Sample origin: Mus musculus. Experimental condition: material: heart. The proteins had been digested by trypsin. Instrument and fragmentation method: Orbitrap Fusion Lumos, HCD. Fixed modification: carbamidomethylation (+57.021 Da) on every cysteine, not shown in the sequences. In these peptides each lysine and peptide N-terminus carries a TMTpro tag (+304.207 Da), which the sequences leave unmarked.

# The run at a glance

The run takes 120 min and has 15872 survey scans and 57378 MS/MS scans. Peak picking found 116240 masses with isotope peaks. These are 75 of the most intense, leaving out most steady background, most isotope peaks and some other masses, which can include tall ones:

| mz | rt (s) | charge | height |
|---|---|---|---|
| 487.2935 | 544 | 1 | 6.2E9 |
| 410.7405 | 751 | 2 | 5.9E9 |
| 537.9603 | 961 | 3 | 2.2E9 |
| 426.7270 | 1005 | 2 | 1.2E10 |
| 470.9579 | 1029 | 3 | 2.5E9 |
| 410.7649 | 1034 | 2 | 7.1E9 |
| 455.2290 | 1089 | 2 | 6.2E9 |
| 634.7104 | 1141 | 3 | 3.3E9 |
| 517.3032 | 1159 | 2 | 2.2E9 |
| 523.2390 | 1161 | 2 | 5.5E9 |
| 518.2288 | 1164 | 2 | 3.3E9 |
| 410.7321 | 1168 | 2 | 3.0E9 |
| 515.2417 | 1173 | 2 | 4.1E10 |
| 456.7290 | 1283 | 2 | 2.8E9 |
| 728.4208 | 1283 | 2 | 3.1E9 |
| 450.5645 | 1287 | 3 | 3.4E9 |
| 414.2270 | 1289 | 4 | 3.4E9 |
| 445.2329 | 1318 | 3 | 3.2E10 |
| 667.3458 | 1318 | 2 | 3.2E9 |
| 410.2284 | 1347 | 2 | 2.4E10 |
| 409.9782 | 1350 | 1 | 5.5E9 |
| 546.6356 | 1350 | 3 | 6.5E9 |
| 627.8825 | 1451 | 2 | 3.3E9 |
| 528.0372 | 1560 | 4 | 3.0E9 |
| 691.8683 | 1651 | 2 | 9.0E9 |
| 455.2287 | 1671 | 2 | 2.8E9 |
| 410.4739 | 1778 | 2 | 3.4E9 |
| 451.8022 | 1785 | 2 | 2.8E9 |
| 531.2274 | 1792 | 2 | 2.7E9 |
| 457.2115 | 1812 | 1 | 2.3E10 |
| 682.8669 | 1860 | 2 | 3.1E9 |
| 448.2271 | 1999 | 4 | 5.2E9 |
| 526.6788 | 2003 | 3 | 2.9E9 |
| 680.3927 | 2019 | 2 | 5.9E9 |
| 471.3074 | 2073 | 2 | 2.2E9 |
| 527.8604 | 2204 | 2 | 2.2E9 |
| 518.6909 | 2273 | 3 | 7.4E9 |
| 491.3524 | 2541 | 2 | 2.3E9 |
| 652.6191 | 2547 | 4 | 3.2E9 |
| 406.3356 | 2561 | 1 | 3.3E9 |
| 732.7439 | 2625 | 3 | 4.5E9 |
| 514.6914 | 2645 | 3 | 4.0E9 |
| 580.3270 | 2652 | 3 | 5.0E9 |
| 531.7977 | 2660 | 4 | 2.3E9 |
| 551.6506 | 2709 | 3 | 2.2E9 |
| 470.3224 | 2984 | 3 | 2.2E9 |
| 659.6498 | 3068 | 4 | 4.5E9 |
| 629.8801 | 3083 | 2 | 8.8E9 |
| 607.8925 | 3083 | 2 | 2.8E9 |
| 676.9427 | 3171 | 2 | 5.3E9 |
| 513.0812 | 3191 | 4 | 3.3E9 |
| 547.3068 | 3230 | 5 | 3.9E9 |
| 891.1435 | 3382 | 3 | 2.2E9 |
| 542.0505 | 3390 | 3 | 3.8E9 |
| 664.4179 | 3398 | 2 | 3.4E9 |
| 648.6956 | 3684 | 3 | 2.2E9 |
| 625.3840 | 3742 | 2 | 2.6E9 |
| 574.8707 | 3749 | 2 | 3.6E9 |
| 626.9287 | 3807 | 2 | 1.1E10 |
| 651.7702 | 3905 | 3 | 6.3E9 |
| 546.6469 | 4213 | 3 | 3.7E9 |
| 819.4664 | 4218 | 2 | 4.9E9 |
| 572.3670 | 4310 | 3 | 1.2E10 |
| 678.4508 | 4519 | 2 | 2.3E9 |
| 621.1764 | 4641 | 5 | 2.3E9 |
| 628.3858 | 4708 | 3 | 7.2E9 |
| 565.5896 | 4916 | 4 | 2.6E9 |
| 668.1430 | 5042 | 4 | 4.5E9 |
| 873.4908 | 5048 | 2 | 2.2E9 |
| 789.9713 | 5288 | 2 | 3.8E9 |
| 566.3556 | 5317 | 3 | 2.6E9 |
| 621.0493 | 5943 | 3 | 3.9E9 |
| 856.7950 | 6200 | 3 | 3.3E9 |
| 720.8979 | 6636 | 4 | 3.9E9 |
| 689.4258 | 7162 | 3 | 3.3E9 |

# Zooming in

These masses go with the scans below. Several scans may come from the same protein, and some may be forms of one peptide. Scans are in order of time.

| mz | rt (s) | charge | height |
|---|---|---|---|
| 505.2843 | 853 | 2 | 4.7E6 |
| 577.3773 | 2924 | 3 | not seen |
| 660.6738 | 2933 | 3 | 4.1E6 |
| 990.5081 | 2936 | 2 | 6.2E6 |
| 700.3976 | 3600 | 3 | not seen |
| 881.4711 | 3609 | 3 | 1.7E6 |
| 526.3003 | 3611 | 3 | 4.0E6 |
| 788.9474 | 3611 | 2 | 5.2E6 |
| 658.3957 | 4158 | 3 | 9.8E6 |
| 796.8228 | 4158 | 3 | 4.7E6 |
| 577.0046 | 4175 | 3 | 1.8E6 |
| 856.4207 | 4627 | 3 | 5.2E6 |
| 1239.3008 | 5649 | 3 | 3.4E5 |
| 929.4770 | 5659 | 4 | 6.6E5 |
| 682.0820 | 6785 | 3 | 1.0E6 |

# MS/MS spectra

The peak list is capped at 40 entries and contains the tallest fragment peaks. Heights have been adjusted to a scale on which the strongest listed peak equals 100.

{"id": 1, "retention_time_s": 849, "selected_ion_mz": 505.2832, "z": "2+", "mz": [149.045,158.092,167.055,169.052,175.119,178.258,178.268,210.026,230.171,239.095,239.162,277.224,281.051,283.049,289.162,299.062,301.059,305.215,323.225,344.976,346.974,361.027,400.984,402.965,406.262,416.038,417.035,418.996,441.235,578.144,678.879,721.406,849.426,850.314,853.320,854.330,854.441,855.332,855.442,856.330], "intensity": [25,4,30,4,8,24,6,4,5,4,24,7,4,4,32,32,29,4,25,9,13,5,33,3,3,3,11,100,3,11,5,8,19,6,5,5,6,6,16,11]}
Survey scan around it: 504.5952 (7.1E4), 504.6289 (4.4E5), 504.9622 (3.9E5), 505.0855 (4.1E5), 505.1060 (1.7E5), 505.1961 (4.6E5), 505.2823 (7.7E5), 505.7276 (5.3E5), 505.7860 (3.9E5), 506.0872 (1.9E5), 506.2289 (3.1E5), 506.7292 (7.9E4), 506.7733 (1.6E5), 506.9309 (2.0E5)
Peak annotations: y1 (175.12) | y3 (289.16) | b1 (406.26) | b4 (721.41) | y1-NH3 (158.09) | cleaved tag (305.22)
Hits: {"TLSDGGR": "90%"}
Protein: Obscurin (Obscn, A2AAJ9)

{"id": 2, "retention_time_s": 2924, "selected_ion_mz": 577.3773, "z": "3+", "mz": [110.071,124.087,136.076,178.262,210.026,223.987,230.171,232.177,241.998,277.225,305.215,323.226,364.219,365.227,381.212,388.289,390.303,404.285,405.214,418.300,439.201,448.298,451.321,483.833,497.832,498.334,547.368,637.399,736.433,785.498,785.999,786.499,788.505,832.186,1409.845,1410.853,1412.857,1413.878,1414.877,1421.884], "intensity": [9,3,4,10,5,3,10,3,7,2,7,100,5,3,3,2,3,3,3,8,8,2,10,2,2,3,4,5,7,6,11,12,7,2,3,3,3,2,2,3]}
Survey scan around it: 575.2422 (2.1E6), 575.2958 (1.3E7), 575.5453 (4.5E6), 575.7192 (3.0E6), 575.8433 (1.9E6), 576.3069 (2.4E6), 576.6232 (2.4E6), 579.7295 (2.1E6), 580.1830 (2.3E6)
Peak annotations: y1 (451.32) | y2 (637.40) | b3++ (448.30) | b4++ (497.83) | b5++ (547.37) | cleaved tag (305.22) | b4++ iso1 (498.33)
Hits: {"KASVVWK": "90%"}
Protein: Obscurin (Obscn, A2AAJ9)

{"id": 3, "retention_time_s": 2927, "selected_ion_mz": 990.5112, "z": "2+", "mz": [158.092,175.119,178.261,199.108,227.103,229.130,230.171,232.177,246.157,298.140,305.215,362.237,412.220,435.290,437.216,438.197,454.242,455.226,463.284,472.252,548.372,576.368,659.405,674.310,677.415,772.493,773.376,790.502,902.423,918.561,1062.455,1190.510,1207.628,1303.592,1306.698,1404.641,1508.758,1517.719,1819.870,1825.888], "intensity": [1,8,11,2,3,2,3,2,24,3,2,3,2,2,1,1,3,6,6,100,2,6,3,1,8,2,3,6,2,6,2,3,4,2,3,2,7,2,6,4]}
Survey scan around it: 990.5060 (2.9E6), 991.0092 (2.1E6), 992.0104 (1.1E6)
Peak annotations: y1 (175.12) | y2 (246.16) | y4 (472.25) | y6 (674.31) | y7 (773.38) | y8 (902.42) | y9 (1062.46) | y10 (1190.51) | y11 (1303.59) | y12 (1404.64) | y13 (1517.72) | b1 (362.24) | b2 (463.28) | b3 (576.37) | b4 (677.42) | b5 (790.50) | b6 (918.56) | b8 (1207.63) | b9 (1306.70) | b11 (1508.76) | y1-NH3 (158.09) | y2-NH3 (229.13) | y4-H2O (454.24) | y4-NH3 (455.23) | b4-H2O (659.41) | b5-H2O (772.49) | a2 (435.29) | a3 (548.37) | internal PE-CO (199.11) | internal PE (227.10) | internal PEA (298.14) | cleaved tag (305.22)
Hits: {"GTLTLQCEVSDPEAR": "99%"}
Protein: Obscurin (Obscn, A2AAJ9)

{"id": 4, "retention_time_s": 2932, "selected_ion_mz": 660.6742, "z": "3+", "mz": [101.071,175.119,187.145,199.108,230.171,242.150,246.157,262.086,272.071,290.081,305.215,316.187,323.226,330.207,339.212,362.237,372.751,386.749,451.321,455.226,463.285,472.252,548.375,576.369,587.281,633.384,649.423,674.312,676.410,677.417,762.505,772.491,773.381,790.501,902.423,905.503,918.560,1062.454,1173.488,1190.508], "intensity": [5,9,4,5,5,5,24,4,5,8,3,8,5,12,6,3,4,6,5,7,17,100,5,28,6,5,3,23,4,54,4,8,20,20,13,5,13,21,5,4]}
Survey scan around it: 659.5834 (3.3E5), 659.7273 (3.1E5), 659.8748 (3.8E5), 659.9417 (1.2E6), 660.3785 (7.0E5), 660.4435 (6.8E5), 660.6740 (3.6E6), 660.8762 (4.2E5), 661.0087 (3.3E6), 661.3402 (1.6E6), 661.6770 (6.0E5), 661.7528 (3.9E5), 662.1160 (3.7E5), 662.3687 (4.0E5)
Same neutral mass as scan 3, at another charge and at about the same time. Recurring here: that scan's y1, y2, y4, y6, y7, y8, y9 and y10.
Peak annotations: y1 (175.12) | y2 (246.16) | y4 (472.25) | y5 (587.28) | y6 (674.31) | y7 (773.38) | y8 (902.42) | y9 (1062.45) | y10 (1190.51) | b1 (362.24) | b2 (463.29) | b3 (576.37) | b4 (677.42) | b5 (790.50) | b6 (918.56) | y4-NH3 (455.23) | y10-NH3 (1173.49) | b5-H2O (772.49) | a3 (548.38) | a4 (649.42) | a5 (762.51) | internal LQ (242.15) | internal CE-CO (262.09) | internal CE-H2O (272.07) | internal CE (290.08) | internal TLT (316.19) | Q immonium (101.07) | cleaved tag (305.22)
Hits: {"GTLTLQCEVSDPEAR": "99%"}
Protein: Obscurin (Obscn, A2AAJ9)

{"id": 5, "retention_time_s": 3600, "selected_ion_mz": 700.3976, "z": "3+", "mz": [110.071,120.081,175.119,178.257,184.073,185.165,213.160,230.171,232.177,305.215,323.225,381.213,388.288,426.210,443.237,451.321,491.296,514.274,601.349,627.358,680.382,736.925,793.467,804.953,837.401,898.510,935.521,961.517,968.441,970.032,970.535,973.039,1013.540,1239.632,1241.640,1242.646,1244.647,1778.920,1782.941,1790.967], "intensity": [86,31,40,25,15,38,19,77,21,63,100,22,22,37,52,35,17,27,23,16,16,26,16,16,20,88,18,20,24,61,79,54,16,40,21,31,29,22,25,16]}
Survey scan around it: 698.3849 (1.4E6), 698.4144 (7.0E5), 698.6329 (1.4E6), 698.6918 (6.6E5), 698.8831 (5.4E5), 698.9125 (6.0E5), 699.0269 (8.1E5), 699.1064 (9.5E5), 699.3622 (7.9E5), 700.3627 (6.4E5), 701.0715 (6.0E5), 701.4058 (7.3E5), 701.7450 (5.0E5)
Peak annotations: y1 (175.12) | y4 (443.24) | y5 (514.27) | y6 (627.36) | y9 (898.51) | y10 (1013.54) | y12++ (804.95) | b1 (491.30) | b4++ (601.35) | b6++ (680.38) | b7++ (736.93) | b8++ (793.47) | y4-NH3 (426.21) | cleaved tag (305.22)
Hits: {"WYKDGTLLAPGNR": "90%"}
Protein: Obscurin (Obscn, A2AAJ9)

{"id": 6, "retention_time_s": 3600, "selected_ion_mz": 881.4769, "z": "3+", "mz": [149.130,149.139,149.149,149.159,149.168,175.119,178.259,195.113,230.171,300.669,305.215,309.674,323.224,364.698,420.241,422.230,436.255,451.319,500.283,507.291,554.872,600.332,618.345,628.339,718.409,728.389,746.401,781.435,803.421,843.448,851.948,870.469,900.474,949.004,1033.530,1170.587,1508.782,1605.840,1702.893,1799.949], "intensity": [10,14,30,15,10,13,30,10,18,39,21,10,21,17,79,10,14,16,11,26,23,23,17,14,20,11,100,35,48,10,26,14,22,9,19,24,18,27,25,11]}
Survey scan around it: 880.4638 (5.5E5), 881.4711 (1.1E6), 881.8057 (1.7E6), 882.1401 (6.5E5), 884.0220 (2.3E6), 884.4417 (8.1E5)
Peak annotations: y1 (175.12) | y4 (500.28) | y5 (628.34) | y7 (870.47) | y8 (1033.53) | y9 (1170.59) | y12 (1508.78) | y13 (1605.84) | y13++ (803.42) | y14 (1702.89) | y14++ (851.95) | y15 (1799.95) | y15++ (900.47) | y16++ (949.00) | b1 (420.24) | b3 (618.35) | b4 (746.40) | b5 (843.45) | b3-H2O (600.33) | b4-H2O (728.39) | a4 (718.41) | internal PP (195.11) | internal PPLQ (436.26) | cleaved tag (305.22)
Hits: {"DPTQPPPPPLQHYLEQPVER": "90%"}
Protein: Obscurin (Obscn, A2AAJ9)

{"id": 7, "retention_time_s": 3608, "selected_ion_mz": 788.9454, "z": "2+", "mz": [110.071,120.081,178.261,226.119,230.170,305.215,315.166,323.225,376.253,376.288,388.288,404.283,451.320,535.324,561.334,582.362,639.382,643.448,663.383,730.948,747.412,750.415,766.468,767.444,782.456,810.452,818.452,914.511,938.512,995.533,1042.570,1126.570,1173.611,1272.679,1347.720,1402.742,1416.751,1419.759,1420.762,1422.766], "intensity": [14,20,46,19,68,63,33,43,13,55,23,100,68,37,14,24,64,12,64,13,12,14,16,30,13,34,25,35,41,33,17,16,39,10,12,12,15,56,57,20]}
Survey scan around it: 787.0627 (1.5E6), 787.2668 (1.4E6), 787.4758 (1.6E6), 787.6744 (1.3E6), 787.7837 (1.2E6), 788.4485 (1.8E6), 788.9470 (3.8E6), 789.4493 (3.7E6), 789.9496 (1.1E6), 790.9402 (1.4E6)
Peak annotations: y1 (451.32) | y2 (582.36) | y3 (639.38) | y4 (767.44) | y5 (914.51) | y6 (1042.57) | y7 (1173.61) | b1 (404.28) | b2 (535.32) | b3 (663.38) | b4 (810.45) | b5 (938.51) | b6 (995.53) | b7 (1126.57) | y4-NH3 (750.42) | a1 (376.29) | a4 (782.46) | F immonium (120.08) | cleaved tag (305.22)
Hits: {"VMQFQGMK": "99%"}
Protein: Legumain (Lgmn, O89017)

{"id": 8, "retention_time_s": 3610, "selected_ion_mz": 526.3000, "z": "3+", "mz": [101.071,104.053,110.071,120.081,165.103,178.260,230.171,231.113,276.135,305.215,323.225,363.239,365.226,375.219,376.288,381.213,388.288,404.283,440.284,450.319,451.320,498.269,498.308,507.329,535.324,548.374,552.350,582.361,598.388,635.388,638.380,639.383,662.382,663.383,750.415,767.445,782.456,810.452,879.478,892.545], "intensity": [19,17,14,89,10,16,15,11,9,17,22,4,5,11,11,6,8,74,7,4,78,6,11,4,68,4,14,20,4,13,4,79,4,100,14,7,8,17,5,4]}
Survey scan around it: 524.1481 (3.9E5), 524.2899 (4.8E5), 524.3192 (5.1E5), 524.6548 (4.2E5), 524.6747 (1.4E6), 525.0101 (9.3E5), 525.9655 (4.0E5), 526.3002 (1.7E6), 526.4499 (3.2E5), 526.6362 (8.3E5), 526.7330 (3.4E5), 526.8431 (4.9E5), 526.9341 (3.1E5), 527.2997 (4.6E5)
The same neutral mass as scan 7, at another charge and at about the same time. Recurring here: scan 7's b1, b2, b3, b4, y1, y2, y3 and y4.
Peak annotations: y1 (451.32) | y2 (582.36) | y3 (639.38) | y4 (767.45) | b1 (404.28) | b2 (535.32) | b3 (663.38) | b4 (810.45) | y4-NH3 (750.42) | a1 (376.29) | a2 (507.33) | a3 (635.39) | a4 (782.46) | internal QF (276.14) | Q immonium (101.07) | M immonium (104.05) | F immonium (120.08) | cleaved tag (305.22)
Hits: {"VMQFQGMK": "99%"}
Protein: Legumain (Lgmn, O89017)

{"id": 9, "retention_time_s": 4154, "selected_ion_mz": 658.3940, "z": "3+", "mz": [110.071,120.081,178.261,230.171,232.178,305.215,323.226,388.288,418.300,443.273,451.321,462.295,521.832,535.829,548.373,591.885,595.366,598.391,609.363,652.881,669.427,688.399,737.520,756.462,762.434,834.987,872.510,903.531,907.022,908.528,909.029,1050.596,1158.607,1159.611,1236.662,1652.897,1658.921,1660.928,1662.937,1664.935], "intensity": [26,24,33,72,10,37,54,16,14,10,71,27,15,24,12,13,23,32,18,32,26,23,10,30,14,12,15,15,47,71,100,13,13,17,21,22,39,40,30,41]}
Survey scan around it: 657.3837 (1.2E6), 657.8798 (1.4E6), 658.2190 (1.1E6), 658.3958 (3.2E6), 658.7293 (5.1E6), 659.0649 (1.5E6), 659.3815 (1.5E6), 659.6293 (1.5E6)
Peak annotations: y1 (451.32) | y2 (598.39) | y3 (669.43) | y4 (756.46) | y5 (903.53) | y6 (1050.60) | y8 (1236.66) | b1 (737.52) | b3++ (462.30) | b4++ (535.83) | b5++ (609.36) | b6++ (652.88) | b7++ (688.40) | F immonium (120.08) | cleaved tag (305.22)
Hits: {"KGEFFSAFK": "99%"}
Protein: Xanthine dehydrogenase/oxidase (Xdh, Q00519)

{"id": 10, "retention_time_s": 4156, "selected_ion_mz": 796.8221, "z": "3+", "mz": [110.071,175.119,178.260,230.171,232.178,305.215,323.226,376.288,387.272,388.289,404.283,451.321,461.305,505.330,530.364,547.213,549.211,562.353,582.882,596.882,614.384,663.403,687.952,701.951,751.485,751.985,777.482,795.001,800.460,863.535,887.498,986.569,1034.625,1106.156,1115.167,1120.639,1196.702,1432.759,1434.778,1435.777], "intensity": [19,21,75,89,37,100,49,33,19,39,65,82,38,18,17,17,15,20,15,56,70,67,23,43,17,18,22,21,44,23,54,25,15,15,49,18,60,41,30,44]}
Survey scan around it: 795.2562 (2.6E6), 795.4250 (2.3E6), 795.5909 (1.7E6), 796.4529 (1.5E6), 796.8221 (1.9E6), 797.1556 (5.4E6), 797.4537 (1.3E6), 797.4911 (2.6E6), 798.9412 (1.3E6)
Peak annotations: y1 (451.32) | y2 (614.38) | y3 (800.46) | y4 (887.50) | y5 (986.57) | y7 (1196.70) | y9++ (863.54) | b1 (404.28) | b2 (505.33) | b3 (562.35) | b4 (663.40) | b6++ (596.88) | b8++ (701.95) | b9++ (751.49) | b10++ (795.00) | a1 (376.29) | internal PK (530.36) | cleaved tag (305.22) | b9++ iso1 (751.99)
Hits: {"VTGTPKPIVSWYK": "99%"}
Protein: Obscurin (Obscn, A2AAJ9)

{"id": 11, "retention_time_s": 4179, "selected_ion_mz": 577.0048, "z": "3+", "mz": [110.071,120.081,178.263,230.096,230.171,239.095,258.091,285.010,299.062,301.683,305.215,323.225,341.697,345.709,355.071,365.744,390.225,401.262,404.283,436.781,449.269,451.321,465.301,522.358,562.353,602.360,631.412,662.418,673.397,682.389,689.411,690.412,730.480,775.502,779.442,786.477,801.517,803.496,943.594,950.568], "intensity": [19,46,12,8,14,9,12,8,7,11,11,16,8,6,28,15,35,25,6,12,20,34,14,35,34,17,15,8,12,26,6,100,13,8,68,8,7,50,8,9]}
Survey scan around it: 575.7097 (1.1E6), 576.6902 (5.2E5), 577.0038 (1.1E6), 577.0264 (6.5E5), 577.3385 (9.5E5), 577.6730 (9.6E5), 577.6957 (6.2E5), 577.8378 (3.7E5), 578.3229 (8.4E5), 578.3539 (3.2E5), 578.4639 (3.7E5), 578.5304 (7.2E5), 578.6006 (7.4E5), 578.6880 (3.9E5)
Peak annotations: y1 (451.32) | y2 (522.36) | y3 (682.39) | y3++ (341.70) | y4 (779.44) | y4++ (390.23) | b2 (449.27) | b3 (562.35) | b4 (690.41) | b5 (803.50) | b6 (950.57) | b5-NH3 (786.48) | a4 (662.42) | a5 (775.50) | internal PC-CO (230.10) | internal PC (258.09) | F immonium (120.08) | cleaved tag (305.22)
Hits: {"GSLQLFPCAK": "99%"}
Protein: Obscurin (Obscn, A2AAJ9)

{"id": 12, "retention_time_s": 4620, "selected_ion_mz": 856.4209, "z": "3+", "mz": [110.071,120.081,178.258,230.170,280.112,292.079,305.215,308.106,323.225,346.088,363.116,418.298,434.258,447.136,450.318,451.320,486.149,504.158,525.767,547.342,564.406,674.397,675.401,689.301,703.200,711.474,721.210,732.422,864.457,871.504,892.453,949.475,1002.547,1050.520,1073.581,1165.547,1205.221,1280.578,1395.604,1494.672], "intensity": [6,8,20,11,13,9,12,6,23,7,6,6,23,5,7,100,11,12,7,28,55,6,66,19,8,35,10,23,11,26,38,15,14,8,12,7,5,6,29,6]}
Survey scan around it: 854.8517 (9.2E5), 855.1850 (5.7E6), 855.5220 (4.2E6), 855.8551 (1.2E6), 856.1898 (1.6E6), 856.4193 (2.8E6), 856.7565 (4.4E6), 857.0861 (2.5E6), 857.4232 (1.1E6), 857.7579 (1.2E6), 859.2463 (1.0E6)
Peak annotations: y1 (451.32) | y2 (564.41) | y3 (711.47) | y4 (871.50) | y5 (1002.55) | y6 (1073.58) | b1 (434.26) | b2 (547.34) | b3 (675.40) | b4 (732.42) | b5 (892.45) | b6 (949.48) | b7 (1050.52) | b8 (1165.55) | b9 (1280.58) | b10 (1395.60) | b11 (1494.67) | a5 (864.46) | internal CF-CO (280.11) | internal MC (292.08) | internal CF (308.11) | internal DDD (346.09) | internal AMC (363.12) | internal TDDD (447.14) | F immonium (120.08) | cleaved tag (305.22)
Hits: {"ELQGCGTDDDVAMCFIK": "99%"}
Protein: Obscurin (Obscn, A2AAJ9)

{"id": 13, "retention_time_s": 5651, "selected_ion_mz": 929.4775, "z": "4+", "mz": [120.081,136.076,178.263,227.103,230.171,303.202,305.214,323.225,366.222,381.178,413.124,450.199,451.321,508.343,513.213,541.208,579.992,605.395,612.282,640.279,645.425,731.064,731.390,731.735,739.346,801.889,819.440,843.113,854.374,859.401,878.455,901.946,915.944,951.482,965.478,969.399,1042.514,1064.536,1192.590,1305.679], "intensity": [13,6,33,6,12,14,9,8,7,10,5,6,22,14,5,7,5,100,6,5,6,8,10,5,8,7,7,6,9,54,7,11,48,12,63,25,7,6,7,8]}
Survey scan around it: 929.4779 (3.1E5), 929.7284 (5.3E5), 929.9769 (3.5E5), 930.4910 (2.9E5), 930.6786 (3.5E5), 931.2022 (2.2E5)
Peak annotations: y1 (451.32) | y2 (508.34) | y3 (605.40) | y3++ (303.20) | b6 (878.46) | b7 (1064.54) | b8 (1192.59) | b9 (1305.68) | b11++ (801.89) | b12++ (859.40) | b13++ (915.94) | b14++ (965.48) | b16++ (1042.51) | internal PE (227.10) | internal PGPE (381.18) | internal CHD (413.12) | internal PGPEC (541.21) | internal PGPECV (640.28) | cleaved tag (305.21)
Hits: {"EASTGQWQLCHDLVPGPECVVDDLVPGK": "90%"}
Protein: Obscurin (Obscn, A2AAJ9)

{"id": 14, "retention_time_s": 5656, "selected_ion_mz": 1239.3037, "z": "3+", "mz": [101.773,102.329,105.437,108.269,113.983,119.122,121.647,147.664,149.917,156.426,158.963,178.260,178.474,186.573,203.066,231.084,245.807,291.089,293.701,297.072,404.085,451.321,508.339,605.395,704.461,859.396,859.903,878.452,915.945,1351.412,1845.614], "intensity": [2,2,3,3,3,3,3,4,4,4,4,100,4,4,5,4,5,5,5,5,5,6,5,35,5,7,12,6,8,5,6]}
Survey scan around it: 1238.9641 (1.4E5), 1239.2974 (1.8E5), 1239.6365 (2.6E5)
Peak annotations: y1 (451.32) | y2 (508.34) | y3 (605.40) | y4 (704.46) | b6 (878.45) | b12++ (859.40) | b13++ (915.95) | b12++ iso1 (859.90)
Hits: {"EASTGQWQLCHDLVPGPECVVDDLVPGK with an M+1 precursor": "90%"}
Protein: Obscurin (Obscn, A2AAJ9)

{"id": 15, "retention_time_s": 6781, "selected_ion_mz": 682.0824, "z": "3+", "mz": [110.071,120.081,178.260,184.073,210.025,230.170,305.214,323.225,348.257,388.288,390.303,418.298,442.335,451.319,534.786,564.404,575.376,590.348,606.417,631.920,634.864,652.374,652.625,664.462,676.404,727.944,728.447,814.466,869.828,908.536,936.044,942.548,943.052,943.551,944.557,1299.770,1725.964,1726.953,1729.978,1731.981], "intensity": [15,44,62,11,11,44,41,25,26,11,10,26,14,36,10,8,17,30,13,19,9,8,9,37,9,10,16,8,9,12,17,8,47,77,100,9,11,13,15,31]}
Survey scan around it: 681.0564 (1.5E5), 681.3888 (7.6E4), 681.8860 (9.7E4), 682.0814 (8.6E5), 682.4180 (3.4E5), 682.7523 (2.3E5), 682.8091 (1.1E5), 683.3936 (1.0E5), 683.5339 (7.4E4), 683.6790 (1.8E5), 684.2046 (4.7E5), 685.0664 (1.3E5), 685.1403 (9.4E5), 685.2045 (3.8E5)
Peak annotations: nothing assigned
Hits: no reliable match

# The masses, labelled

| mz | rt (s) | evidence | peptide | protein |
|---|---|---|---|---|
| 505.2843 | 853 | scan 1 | TLSDGGR | Obscn |
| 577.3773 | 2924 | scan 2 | KASVVWK | Obscn |
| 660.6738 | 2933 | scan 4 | GTLTLQCEVSDPEAR | Obscn |
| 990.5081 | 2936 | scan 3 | GTLTLQCEVSDPEAR | Obscn |
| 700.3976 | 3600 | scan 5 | WYKDGTLLAPGNR | Obscn |
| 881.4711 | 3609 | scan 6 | DPTQPPPPPLQHYLEQPVER | Obscn |
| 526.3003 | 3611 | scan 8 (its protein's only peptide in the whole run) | VMQFQGMK | Lgmn (rests on one peptide) |
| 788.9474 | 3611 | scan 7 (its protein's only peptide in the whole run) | VMQFQGMK | Lgmn (rests on one peptide) |
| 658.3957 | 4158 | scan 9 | KGEFFSAFK | Xdh |
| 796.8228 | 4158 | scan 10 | VTGTPKPIVSWYK | Obscn |
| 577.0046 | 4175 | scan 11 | GSLQLFPCAK | Obscn |
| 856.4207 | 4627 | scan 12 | ELQGCGTDDDVAMCFIK | Obscn |
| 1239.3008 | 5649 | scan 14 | EASTGQWQLCHDLVPGPECVVDDLVPGK with an M+1 precursor | Obscn |
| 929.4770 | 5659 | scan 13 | EASTGQWQLCHDLVPGPECVVDDLVPGK | Obscn |
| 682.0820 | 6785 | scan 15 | unassigned | - |

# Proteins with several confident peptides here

- Scans 1, 2, 3, 4, 5, 6, 10, 11, 12, 13 and 14: 9 peptides of Obscurin (Obscn, A2AAJ9). These scans cover residues 3094-3108, 4432-4438, 4773-4779, 4959-4968, 5509-5536, 6706-6722, 6765-6784, 6986-6998 and 7090-7102 of its 8886 residues.